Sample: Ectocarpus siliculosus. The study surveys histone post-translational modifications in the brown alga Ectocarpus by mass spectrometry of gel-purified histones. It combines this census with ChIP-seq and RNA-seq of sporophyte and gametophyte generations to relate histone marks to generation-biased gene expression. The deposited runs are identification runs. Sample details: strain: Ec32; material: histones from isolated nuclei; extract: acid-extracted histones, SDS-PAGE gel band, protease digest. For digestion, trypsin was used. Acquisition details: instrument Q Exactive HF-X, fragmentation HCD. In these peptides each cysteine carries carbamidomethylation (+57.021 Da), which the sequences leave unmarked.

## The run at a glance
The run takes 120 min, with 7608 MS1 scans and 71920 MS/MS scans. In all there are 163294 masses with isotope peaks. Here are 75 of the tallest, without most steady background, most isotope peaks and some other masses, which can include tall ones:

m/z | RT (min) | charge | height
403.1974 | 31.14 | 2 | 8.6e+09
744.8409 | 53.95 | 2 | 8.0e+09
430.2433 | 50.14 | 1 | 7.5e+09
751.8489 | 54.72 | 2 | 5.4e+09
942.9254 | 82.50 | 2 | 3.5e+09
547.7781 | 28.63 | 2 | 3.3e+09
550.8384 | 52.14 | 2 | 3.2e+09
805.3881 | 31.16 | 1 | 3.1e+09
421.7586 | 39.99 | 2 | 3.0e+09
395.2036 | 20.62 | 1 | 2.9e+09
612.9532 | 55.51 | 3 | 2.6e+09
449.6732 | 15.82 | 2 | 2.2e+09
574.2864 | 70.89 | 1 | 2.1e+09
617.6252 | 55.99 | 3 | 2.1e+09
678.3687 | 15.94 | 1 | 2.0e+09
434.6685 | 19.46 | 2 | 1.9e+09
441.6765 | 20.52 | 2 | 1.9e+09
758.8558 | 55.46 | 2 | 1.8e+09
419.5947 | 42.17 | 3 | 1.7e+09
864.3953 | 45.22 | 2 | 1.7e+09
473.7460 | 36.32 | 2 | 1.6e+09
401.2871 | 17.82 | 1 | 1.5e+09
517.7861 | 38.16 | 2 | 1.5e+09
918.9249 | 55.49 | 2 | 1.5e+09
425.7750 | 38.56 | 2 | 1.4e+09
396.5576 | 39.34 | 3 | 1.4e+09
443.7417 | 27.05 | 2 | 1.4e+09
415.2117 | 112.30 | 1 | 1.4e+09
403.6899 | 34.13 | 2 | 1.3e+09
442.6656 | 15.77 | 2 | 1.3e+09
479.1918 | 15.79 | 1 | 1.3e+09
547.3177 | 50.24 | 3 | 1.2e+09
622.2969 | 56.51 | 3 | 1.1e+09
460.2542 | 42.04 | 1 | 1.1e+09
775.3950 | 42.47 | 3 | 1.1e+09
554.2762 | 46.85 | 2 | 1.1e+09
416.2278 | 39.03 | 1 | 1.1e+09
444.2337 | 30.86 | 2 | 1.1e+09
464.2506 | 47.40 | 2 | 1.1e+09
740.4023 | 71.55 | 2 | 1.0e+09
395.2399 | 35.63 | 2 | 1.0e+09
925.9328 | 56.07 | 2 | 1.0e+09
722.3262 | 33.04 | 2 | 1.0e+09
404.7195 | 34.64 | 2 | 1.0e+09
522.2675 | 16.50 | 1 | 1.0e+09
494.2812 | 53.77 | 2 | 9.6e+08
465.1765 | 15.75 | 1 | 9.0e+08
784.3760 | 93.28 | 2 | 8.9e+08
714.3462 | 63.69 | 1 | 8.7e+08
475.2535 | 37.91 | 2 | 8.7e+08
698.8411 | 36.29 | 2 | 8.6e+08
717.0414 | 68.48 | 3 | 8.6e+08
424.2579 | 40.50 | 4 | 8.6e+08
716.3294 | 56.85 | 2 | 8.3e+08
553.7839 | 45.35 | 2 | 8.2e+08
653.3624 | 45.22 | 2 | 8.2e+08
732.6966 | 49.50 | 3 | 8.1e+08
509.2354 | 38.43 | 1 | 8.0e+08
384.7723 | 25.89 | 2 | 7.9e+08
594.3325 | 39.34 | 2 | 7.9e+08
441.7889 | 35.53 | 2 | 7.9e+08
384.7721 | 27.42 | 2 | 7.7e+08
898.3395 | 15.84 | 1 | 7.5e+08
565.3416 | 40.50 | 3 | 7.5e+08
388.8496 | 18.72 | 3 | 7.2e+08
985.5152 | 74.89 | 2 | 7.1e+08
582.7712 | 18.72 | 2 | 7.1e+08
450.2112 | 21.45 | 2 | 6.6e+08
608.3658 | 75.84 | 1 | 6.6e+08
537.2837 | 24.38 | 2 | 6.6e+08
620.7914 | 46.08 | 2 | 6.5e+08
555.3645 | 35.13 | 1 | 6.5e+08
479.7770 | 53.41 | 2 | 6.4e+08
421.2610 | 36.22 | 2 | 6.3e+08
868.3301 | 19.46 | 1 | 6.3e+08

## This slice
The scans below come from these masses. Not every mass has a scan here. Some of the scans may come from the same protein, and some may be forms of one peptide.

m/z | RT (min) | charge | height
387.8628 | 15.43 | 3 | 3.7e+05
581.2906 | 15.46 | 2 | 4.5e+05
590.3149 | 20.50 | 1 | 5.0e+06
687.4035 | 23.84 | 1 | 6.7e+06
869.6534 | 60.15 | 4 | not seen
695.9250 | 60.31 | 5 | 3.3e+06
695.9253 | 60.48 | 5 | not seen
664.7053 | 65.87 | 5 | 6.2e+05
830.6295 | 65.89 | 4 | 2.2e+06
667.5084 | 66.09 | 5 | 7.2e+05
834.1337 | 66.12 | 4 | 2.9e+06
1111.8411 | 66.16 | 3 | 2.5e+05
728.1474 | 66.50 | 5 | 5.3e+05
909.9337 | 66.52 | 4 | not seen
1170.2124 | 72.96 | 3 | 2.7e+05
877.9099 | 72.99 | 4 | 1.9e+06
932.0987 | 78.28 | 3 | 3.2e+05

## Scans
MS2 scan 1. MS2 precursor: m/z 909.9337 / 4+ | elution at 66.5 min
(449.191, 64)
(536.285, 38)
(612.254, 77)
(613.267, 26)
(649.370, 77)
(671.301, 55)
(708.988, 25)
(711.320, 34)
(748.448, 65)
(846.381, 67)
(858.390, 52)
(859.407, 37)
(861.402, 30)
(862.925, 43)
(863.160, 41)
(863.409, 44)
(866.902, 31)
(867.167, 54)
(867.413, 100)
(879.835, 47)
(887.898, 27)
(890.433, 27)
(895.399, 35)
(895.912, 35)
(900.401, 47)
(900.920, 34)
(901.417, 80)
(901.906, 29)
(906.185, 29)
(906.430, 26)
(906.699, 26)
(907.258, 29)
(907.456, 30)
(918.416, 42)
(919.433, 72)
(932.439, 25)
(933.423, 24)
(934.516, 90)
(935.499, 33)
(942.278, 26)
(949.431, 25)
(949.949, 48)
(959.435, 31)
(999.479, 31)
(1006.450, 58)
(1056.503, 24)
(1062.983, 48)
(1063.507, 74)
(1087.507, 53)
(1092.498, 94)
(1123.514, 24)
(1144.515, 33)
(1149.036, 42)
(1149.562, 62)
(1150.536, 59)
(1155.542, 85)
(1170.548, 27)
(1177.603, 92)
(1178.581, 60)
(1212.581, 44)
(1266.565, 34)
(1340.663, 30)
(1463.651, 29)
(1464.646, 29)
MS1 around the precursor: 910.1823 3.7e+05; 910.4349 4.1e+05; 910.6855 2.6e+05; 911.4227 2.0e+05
Peak labels: y4 (536.29), y5 (649.37), y6 (748.45), b17-H2O^2 (933.42), y7 (934.52), b19^2 (1092.50), b20^2 (1149.04), y28^3 (1155.54), y9 (1177.60), y10 (1340.66)
Proposed peptide: TAPSDSRFPTVNQANHCWNLYNEWVLCTKK, probable, 90%

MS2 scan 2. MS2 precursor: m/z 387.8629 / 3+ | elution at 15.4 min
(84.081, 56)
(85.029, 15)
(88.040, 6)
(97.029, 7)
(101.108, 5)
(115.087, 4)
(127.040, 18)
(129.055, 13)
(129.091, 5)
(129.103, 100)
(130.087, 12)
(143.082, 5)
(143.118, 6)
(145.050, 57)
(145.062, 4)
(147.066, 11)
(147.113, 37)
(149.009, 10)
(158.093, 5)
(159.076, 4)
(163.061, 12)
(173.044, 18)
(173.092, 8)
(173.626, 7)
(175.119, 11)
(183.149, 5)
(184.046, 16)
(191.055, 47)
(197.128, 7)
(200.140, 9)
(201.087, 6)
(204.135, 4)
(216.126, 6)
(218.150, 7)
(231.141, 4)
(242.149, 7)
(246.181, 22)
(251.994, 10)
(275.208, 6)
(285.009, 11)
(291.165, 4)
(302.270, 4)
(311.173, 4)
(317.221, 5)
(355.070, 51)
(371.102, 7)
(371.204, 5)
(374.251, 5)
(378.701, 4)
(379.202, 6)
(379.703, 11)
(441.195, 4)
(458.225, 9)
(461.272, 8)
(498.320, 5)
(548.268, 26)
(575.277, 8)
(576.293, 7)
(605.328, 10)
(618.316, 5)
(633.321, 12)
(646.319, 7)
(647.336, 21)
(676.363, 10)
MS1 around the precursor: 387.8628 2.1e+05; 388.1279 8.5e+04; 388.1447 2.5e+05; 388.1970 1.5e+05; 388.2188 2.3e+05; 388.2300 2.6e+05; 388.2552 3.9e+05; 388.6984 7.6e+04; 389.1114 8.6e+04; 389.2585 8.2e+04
Peak labels: Imm-K-NH3 (84.08), Imm-D (88.04), a1 (101.11), y1-H2O (129.10), y1-NH3 (130.09), y1 (147.11), y3^2 (173.63), b2 (200.14), y4^2 (231.14), y2 (275.21), b3-H2O (311.17), b4-NH3 (441.20), b4 (458.23), y4 (461.27), y6 (633.32)
Proposed peptide: KAEEAGDDAKK, probable, 90%

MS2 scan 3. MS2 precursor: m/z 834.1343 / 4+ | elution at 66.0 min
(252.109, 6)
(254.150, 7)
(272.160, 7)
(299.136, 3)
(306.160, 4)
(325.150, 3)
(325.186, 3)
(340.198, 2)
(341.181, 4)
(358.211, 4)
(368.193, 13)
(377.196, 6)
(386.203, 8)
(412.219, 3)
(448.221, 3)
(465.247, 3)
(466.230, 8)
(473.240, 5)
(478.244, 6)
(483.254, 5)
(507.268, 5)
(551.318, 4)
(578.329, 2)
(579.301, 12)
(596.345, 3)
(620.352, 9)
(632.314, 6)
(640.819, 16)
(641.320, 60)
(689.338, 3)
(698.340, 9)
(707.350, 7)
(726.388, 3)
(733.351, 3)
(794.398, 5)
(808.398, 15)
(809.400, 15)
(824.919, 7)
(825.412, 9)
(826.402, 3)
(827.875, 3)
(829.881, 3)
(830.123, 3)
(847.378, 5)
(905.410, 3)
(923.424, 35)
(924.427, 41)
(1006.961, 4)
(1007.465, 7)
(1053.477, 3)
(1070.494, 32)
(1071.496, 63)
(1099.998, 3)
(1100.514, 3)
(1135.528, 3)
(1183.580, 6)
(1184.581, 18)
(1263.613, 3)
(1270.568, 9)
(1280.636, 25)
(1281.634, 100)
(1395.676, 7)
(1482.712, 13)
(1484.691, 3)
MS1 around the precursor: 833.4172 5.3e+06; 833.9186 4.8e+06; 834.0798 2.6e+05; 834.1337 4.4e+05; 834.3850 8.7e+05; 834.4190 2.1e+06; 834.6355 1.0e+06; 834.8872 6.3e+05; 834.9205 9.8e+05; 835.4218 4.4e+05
Peak labels: b2 (252.11), b5 (507.27), y5 (551.32), b6 (620.35), y14^2 (827.88), precursor-NH3^4 (829.88), b15-H2O^2 (924.43)
Proposed peptide: HNALALCPDEWTEK[+14.0157]WDEDRDEGTYAGIK, unlikely, 30%; else HNALALCPD[+14.0157]EWTEKWDEDRDEGTYAGIK, unlikely, 10%; else HNALALCPDE[+14.0157]WTEKWDEDRDEGTYAGIK, unlikely, 10%; else HNALALCPDEWTEKWDEDR[+14.0157]DEGTYAGIK, unlikely, 5%; else other, possible, 45%
The doubt is over which residue is modified.

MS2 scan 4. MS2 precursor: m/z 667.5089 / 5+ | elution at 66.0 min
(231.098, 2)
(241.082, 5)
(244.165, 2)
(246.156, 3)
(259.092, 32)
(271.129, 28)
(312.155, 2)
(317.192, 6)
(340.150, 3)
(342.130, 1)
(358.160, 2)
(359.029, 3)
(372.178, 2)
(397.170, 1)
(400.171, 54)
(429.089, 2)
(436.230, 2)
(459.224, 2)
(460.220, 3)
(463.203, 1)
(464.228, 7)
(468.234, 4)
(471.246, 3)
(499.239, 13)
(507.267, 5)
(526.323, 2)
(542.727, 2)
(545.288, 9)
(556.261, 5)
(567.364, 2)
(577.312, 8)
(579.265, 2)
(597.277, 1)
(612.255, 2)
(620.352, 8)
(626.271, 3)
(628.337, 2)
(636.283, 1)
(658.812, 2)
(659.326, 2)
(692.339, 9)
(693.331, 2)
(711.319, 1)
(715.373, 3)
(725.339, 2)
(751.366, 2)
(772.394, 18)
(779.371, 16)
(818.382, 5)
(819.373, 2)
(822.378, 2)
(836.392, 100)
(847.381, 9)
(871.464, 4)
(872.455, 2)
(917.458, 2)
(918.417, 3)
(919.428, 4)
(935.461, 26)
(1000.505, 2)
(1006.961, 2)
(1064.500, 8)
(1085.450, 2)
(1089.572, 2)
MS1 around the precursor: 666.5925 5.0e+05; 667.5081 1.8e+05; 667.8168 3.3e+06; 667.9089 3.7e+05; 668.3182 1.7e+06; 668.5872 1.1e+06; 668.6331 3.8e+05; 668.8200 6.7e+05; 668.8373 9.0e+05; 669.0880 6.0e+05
Peak labels: none made
Proposed peptide: none found

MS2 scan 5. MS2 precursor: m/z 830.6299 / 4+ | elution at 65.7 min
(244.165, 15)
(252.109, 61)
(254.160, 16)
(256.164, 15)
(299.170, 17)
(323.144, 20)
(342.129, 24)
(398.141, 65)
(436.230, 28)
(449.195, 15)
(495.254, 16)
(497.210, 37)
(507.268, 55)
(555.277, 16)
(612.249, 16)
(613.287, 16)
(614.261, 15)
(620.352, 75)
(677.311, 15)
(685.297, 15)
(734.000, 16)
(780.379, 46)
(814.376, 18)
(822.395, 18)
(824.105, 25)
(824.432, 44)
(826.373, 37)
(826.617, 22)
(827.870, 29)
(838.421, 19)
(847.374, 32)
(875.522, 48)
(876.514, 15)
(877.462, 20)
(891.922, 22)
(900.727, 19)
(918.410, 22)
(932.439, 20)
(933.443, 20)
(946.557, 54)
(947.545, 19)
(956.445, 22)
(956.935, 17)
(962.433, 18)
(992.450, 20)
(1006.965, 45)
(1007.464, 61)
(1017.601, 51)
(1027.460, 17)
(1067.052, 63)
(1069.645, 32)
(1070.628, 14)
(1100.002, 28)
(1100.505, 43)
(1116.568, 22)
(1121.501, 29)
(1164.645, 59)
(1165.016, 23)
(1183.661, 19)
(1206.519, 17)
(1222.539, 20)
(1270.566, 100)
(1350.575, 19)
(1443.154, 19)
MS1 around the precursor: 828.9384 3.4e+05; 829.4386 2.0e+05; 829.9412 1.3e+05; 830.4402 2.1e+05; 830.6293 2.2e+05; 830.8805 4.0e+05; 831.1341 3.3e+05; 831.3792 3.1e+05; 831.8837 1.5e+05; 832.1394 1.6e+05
Peak labels: b2 (252.11), internal ALA (256.16), internal NAL (299.17), b3 (323.14), internal PDE (342.13), b4 (436.23), b5 (507.27), y10^2 (555.28), b6 (620.35), y12^2 (677.31), b7 (780.38), precursor-NH3^4 (826.37), precursor-NH3^4 isotope (826.62), y14^2 (827.87), y8 (838.42), y21^3 (847.37), y15^2 (891.92), y22^3 (900.73), y16^2 (956.45), b9 (992.45), y17^2 (1006.97), y17^2 isotope (1007.46), y18^2 (1100.00), y18^2 isotope (1100.51), b10 (1121.50), y21^2 (1270.57), y22^2 (1350.58)
Proposed peptide: HNALALCPDEWTEKWDEDRDEGTYAGIK, confident, 99%

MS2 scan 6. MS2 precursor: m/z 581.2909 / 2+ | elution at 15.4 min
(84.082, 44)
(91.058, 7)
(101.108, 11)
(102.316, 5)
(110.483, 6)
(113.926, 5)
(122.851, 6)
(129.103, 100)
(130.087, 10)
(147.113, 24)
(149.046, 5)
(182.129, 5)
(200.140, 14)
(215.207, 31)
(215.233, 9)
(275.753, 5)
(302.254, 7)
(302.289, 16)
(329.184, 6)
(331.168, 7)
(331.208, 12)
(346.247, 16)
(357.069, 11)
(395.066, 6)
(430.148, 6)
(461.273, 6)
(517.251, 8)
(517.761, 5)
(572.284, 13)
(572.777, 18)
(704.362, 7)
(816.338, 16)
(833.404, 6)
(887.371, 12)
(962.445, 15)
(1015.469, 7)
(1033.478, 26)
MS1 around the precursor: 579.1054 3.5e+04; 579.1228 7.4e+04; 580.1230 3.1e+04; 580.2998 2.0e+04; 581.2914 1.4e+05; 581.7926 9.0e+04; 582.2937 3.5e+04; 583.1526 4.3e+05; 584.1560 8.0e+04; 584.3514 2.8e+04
Same neutral mass as scan 2, at another charge and at about the same time. Recurring here: scan 2's b2, y1 and y4.
Peak labels: Imm-K-NH3 (84.08), a1 (101.11), y1-H2O (129.10), y1-NH3 (130.09), y1 (147.11), b2-H2O (182.13), b2 (200.14), b3 (329.18), y3 (346.25), y4 (461.27), y10^2 (517.25), precursor-H2O^2 (572.28), precursor-NH3^2 (572.78), y7 (704.36), b8 (816.34), y8 (833.40), b9 (887.37), y9 (962.45), b10 (1015.47), y10 (1033.48)
Proposed peptide: KAEEAGDDAKK, confident, 99%

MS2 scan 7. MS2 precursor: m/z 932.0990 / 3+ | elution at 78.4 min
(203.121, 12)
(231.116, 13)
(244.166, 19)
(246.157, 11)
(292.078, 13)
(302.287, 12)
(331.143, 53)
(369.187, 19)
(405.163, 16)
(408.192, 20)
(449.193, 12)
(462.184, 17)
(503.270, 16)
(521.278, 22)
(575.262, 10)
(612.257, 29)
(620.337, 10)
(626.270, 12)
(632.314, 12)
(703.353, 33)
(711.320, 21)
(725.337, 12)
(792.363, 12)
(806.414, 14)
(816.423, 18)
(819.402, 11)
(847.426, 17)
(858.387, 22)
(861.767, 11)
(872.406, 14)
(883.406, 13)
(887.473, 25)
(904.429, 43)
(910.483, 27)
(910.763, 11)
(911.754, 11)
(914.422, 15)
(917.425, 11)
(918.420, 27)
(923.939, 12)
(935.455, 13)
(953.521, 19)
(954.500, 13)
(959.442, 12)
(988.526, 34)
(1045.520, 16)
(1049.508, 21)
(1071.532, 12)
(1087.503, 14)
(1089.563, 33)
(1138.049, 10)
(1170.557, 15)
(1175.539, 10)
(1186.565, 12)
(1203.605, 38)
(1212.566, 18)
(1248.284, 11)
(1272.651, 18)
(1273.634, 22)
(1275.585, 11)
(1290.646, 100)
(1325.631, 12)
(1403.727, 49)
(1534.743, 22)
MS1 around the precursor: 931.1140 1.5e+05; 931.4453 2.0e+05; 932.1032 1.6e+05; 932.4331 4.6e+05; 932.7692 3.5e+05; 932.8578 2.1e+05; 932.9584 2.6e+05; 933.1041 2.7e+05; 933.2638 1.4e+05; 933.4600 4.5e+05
Peak labels: y3 (408.19), y4-H2O (503.27), y4 (521.28), y5 (620.34), y6 (806.41), y7 (935.46), y8 (1049.51), y18^2 (1175.54), y9 (1212.57), y20^2 (1275.59), y10 (1325.63)
Proposed peptide: FPTVNQANHCWNLYNEWVLCTK, probable, 90%

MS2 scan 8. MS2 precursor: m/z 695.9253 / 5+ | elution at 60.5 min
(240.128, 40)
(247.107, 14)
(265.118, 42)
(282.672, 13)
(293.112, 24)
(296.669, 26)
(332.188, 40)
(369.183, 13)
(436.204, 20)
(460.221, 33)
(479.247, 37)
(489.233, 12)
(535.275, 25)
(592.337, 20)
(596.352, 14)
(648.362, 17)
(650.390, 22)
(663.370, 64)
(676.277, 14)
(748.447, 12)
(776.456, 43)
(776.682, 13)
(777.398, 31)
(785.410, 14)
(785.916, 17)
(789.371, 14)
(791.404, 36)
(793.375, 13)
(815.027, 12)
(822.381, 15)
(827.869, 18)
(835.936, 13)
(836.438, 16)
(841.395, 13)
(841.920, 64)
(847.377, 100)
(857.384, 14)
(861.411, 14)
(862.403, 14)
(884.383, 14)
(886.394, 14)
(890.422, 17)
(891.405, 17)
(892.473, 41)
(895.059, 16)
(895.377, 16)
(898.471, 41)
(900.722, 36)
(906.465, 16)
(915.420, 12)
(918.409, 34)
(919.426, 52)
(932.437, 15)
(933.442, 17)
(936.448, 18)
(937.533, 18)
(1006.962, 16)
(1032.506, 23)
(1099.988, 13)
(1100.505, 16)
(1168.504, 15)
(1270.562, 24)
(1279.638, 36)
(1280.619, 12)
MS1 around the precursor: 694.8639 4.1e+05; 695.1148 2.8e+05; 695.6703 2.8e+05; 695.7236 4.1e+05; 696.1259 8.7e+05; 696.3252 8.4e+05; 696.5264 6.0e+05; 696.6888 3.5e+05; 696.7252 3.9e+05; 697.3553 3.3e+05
Relative to scan 5, this peptide measures about 156.10 Da heavier. Shared peaks include that scan's y14^2, y17^2, y21^2 and y22^3. Shifted by that mass: scan 5's b3 to 479.25 (b4 here), b5 to 663.37 (b6 here), b6 to 776.46 (b7 here).
Peak labels: b4^2 (240.13), b5^2 (296.67), b6^2 (332.19), b4 (479.25), b6 (663.37), b7 (776.46), y19^3 (776.68), y20^3 (815.03), y14^2 (827.87), y22^3 (900.72), y17^2 (1006.96), y21^2 (1270.56)
Proposed peptide: RHNALALCPDEWTEKWDEDRDEGTYAGIK, probable, 90%

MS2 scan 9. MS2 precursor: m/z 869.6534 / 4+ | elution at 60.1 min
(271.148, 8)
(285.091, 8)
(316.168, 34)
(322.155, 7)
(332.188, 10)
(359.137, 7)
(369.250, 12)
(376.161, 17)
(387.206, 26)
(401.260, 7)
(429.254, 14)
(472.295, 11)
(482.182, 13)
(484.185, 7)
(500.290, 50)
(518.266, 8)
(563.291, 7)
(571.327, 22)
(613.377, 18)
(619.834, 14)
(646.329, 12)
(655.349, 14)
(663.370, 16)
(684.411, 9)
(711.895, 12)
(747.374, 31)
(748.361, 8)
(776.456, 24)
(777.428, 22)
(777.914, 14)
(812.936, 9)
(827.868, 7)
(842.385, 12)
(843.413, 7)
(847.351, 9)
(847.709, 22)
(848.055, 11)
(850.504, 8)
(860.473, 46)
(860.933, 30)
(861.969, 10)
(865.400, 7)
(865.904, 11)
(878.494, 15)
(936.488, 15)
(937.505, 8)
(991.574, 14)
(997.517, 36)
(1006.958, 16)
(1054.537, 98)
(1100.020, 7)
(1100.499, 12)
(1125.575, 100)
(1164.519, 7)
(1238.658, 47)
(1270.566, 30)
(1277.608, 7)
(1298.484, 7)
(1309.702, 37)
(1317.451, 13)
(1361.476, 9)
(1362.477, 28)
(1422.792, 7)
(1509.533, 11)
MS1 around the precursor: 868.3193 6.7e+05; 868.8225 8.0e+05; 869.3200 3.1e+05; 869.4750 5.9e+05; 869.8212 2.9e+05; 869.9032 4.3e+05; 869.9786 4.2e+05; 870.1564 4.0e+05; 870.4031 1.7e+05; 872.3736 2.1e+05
Same neutral mass as scan 8, at another charge and at about the same time. Recurring here: scan 8's b6, b6^2, b7, y14^2, y17^2 and y21^2.
Peak labels: b6^2 (332.19), b6 (663.37), b7 (776.46), y14^2 (827.87), precursor-NH3^4 (865.40), b8 (936.49), y17^2 (1006.96), y18^2 (1100.02), y19^2 (1164.52), y21^2 (1270.57), b11 (1277.61)
Proposed peptide: RHNALALCPDEWTEKWDEDRDEGTYAGIK, probable, 90%
Probable co-eluting peptide: IAMLAIAGHLTQQNTR, 2+, precursor 869.48. Ions: b3 (316.17), b4 (429.25), b5 (500.29), y4 (518.27), b6 (613.38), y5 (646.33), b7 (684.41), y6 (747.37), b9 (878.49), b10 (991.57), y8 (997.52), y9 (1054.54), y10 (1125.58), y11 (1238.66), y12 (1309.70), y13 (1422.79)

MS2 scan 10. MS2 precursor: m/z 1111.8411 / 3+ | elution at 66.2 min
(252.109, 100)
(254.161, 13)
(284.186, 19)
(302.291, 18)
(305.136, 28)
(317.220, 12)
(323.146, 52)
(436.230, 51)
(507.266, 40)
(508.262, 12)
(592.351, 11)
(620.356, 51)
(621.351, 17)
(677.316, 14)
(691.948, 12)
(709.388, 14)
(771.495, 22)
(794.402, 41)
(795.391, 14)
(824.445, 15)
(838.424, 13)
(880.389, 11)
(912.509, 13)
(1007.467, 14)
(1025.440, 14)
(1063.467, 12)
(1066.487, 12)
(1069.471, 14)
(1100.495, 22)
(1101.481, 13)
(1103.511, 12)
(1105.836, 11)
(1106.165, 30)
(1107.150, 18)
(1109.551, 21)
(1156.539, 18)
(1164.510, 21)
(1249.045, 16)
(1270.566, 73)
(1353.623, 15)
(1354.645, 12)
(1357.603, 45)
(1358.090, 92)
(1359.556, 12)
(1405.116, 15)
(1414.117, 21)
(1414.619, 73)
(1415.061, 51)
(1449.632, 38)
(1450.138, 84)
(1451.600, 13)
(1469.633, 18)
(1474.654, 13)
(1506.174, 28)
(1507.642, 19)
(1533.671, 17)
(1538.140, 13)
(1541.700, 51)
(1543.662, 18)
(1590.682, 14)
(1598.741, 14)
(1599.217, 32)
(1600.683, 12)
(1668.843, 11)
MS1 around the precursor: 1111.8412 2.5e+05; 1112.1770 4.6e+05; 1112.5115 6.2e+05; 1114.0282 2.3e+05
Compared with scan 5, this peptide measures about 14.01 Da heavier. Recurring here: that scan's b2, b3, b4, b5, b6, y8 and y12^2. Shifted by that mass, divided by the ion's charge: scan 5's y22^2 to 1357.60.
Peak labels: b2 (252.11), b3-H2O (305.14), y3 (317.22), b3 (323.15), b4 (436.23), b5 (507.27), a6 (592.35), b6 (620.36), y12^2 (677.32), y7 (709.39), y8 (838.42), b10-H2O (1103.51), precursor-H2O^3 (1105.84), precursor-NH3^3 (1106.17), y10 (1109.55), y12 (1353.62), y22^2 (1357.60), y23-H2O^2 (1405.12), y23^2 (1414.12), y24^2 (1449.63), y24^2 isotope (1450.14), y13-NH3 (1451.60), y25^2 (1506.17), y26^2 (1541.70), y27^2 (1598.74)
Proposed peptide: HNALALCPDEWTEK[+14.0157]WDEDRDEGTYAGIK, probable, 90%

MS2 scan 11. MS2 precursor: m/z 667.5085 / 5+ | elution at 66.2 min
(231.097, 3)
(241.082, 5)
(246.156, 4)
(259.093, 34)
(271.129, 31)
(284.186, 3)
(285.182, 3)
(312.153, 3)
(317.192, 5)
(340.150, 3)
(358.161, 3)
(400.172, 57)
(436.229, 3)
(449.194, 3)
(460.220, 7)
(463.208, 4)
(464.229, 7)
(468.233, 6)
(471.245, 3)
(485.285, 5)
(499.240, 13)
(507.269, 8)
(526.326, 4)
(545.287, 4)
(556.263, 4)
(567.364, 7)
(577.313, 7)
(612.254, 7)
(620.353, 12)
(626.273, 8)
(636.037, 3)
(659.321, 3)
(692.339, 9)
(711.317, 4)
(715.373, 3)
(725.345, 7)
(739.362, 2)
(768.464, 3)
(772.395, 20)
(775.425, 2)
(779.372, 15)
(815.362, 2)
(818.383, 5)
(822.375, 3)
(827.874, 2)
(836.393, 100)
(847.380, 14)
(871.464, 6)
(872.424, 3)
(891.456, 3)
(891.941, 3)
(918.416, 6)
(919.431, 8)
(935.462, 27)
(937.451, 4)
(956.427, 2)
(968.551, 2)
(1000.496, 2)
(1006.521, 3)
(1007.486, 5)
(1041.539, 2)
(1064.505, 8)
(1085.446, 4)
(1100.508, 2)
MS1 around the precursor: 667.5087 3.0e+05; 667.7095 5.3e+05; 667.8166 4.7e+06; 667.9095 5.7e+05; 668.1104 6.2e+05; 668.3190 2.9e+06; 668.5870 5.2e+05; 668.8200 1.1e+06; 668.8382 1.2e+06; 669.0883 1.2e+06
Peak labels: none made
Proposed peptide: no reliable match

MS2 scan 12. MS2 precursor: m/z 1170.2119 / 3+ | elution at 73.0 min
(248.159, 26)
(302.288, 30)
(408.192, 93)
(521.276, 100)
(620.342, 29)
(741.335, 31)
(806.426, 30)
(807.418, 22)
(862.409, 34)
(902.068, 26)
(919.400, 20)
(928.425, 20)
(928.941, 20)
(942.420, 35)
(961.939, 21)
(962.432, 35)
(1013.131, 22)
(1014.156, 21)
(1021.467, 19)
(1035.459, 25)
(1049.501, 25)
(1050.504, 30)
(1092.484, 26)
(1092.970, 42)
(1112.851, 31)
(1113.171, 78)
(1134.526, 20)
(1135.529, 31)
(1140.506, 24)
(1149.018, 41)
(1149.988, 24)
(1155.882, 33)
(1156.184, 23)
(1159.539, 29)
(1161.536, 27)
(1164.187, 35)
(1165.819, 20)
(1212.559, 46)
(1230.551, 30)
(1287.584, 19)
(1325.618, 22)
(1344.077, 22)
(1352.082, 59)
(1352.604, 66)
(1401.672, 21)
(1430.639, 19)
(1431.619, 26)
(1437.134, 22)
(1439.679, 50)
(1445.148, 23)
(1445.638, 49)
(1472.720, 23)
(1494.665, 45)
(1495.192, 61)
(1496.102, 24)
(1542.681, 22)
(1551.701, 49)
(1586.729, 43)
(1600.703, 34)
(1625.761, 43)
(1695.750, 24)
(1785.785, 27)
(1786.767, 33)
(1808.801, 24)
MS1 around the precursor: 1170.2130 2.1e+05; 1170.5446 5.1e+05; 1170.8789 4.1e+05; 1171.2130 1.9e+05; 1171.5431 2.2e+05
Relative to scan 1, this peptide measures about 128.09 Da lighter. Shared peaks include scan 1's b19^2 and b20^2. Shifted by that mass: that scan's y4 to 408.19 (y3 here), y5 to 521.28 (y4 here), y6 to 620.34 (y5 here), y7 to 806.43 (y6 here), y9 to 1049.50 (y8 here).
Peak labels: y2 (248.16), y3 (408.19), y4 (521.28), y5 (620.34), y6 (806.43), b8 (862.41), b17^2 (942.42), y14^2 (961.94), b18^2 (1035.46), y8 (1049.50), y8 isotope (1050.50), b19^2 (1092.48), b20-NH3^2 (1140.51), b20^2 (1149.02), precursor-H2O^3 (1164.19), y9 (1212.56), b21^2 (1230.55), b22^2 (1287.58), b23^2 (1352.08), b13 (1401.67), y11 (1439.68), b24^2 (1445.15), b24^2 isotope (1445.64), b14 (1472.72), b25^2 (1494.67), b26-NH3^2 (1542.68), b15 (1586.73), y12 (1625.76), y28-NH3^2 (1695.75), y13 (1785.79)
Proposed peptide: TAPSDSRFPTVNQANHCWNLYNEWVLCTK, confident, 99%

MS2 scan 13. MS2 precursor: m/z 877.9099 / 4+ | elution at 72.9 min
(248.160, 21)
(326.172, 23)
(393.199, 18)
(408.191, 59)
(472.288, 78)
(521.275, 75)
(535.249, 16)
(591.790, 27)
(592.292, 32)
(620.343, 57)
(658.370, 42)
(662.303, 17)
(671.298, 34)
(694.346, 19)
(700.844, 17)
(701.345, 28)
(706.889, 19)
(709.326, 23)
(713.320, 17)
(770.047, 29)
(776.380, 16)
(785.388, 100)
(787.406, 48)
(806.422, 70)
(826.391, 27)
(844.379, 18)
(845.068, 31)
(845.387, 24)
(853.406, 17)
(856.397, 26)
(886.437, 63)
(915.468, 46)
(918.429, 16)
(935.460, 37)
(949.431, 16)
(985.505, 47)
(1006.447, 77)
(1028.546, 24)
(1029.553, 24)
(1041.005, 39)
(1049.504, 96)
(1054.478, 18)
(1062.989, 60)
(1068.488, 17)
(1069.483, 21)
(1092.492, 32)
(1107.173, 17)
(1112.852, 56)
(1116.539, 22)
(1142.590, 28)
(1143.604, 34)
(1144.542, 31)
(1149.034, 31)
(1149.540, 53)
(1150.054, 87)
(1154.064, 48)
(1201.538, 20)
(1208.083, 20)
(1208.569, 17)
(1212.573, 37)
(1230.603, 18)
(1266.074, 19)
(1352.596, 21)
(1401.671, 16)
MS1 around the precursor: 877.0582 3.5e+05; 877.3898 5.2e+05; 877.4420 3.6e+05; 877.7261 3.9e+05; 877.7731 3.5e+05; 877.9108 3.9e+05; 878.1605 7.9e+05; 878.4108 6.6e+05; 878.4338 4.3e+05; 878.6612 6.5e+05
Same neutral mass as scan 12, in a different charge state and at about the same time. Recurring here: scan 12's b20^2, y2, y3, y4, y5, y6, y8 and y9.
Peak labels: y2 (248.16), y3 (408.19), y4 (521.28), y5 (620.34), b13^2 (701.35), y6 (806.42), b8-NH3 (845.39), b16-H2O^2 (853.41), y7-NH3 (918.43), y7 (935.46), y8 (1049.50), y16^2 (1054.48), b19^2 (1092.49), y27^3 (1112.85), b20^2 (1149.03), b20^2 isotope (1149.54), y9 (1212.57), b13 (1401.67)
Proposed peptide: TAPSDSRFPTVNQANHCWNLYNEWVLCTK, probable, 90%
Probable co-eluting peptide: FALPQGATRDDVELMVTPDNNGLR, 3+, precursor 877.10. Ions: y7 (785.39), y8 (886.44), y9 (985.51), y10 (1116.54)

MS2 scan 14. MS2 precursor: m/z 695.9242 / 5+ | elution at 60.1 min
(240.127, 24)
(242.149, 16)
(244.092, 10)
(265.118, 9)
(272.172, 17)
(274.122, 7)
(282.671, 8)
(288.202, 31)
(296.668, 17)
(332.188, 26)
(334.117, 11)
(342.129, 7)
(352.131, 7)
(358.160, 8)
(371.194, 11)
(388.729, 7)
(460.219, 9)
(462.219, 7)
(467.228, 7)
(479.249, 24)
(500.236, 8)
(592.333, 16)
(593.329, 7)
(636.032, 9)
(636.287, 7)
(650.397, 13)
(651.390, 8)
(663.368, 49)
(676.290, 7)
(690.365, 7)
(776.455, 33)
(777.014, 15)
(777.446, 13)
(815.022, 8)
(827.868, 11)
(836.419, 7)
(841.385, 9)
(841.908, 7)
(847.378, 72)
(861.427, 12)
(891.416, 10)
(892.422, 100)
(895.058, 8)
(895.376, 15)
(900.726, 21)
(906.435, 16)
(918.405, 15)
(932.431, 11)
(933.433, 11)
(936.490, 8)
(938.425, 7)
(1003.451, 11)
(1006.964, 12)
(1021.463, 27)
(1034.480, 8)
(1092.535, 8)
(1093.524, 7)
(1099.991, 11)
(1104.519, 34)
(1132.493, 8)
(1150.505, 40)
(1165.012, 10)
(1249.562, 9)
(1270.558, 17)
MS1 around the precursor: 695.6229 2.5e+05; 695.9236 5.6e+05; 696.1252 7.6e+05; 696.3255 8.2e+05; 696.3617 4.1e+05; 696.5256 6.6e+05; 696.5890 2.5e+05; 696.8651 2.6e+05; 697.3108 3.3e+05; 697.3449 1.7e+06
The same neutral mass as scan 9, in a different charge state and at about the same time. Recurring here: that scan's b6, b6^2, b7, b8, y14^2, y17^2 and y21^2.
Peak labels: b4^2 (240.13), internal AGI (242.15), b5^2 (296.67), b6^2 (332.19), internal PDE (342.13), b7^2 (388.73), b4-NH3 (462.22), b4 (479.25), b5 (592.33), b6 (663.37), b7 (776.46), y20^3 (815.02), y14^2 (827.87), b14^2 (847.38), y22^3 (900.73), b8 (936.49), y23^3 (938.43), y17^2 (1006.96), y10-NH3 (1092.54), y18^2 (1099.99), y21^2 (1270.56)
Proposed peptide: RHNALALCPDEWTEKWDEDRDEGTYAGIK, probable, 90%

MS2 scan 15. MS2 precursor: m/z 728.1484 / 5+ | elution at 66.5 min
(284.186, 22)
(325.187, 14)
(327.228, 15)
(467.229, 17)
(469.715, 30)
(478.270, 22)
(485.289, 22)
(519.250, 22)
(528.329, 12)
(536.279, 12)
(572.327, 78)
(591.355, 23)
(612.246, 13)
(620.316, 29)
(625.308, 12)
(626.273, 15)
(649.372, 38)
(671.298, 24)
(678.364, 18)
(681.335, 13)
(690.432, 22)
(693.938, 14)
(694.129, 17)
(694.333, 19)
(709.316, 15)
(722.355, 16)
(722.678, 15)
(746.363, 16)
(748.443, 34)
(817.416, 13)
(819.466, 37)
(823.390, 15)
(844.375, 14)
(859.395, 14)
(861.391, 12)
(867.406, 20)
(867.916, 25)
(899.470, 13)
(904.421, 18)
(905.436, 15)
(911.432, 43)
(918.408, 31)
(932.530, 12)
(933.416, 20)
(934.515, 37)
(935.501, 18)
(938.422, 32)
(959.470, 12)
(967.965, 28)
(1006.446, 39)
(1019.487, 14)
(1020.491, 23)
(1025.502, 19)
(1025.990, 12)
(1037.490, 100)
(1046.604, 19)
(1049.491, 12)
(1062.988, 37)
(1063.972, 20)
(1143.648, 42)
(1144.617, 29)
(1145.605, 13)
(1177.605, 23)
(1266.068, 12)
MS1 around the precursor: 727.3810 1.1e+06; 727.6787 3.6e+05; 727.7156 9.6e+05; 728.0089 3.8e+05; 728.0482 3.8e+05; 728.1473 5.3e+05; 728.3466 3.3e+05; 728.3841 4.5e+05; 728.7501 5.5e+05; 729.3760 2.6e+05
The same neutral mass as scan 1, at another charge and at about the same time. Shared peaks include scan 1's y4, y5, y6, y7 and y9.
Peak labels: y5^2 (325.19), y4-NH3 (519.25), y4 (536.28), y5 (649.37), y6 (748.44), b17-H2O^2 (933.42), y7 (934.52), b9 (959.47), y15^2 (1025.99), y9 (1177.61)
Proposed peptide: TAPSDSRFPTVNQANHCWNLYNEWVLCTKK, possible, 60%; else other, possible, 40%
Probable co-eluting peptide: AKHDEIEDVPNLEVLALM[+15.9949]K, 3+, precursor 727.38. Ions: y4 (478.27), y5 (591.36), y7 (819.47), b8 (938.42), b9 (1037.49), y10 (1143.65)

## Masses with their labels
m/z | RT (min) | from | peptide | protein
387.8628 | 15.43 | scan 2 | KAEEAGDDAKK | COX6b
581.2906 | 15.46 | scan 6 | KAEEAGDDAKK | COX6b
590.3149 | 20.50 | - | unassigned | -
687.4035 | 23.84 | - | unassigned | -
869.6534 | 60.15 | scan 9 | RHNALALCPDEWTEKWDEDRDEGTYAGIK | COX6b
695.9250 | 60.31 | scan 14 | RHNALALCPDEWTEKWDEDRDEGTYAGIK | COX6b
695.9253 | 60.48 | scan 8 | RHNALALCPDEWTEKWDEDRDEGTYAGIK | COX6b
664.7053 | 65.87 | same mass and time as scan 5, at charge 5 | HNALALCPDEWTEKWDEDRDEGTYAGIK | COX6b
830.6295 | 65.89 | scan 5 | HNALALCPDEWTEKWDEDRDEGTYAGIK | COX6b
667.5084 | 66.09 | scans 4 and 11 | unassigned | -
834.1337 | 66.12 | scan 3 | HNALALCPDEWTEK[+14.0157]WDEDRDEGTYAGIK (only a guess) | COX6b, if the peptide is right
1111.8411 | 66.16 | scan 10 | HNALALCPDEWTEK[+14.0157]WDEDRDEGTYAGIK | COX6b
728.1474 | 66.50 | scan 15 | TAPSDSRFPTVNQANHCWNLYNEWVLCTKK (uncertain) | COX6b, if the peptide is right
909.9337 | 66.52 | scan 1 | TAPSDSRFPTVNQANHCWNLYNEWVLCTKK | COX6b
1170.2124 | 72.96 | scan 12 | TAPSDSRFPTVNQANHCWNLYNEWVLCTK | COX6b
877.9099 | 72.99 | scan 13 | TAPSDSRFPTVNQANHCWNLYNEWVLCTK | COX6b
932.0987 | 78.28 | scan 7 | FPTVNQANHCWNLYNEWVLCTK | COX6b

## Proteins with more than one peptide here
- Scans 1, 2, 5, 6, 7, 8, 9, 10, 12, 13 and 14: 6 peptides of Cytochrome c oxidase subunit 6b (COX6b, D8LG10). These scans cover residues 10-49 and 54-82 of its 82 residues. Scans 3 and 15 may belong here too.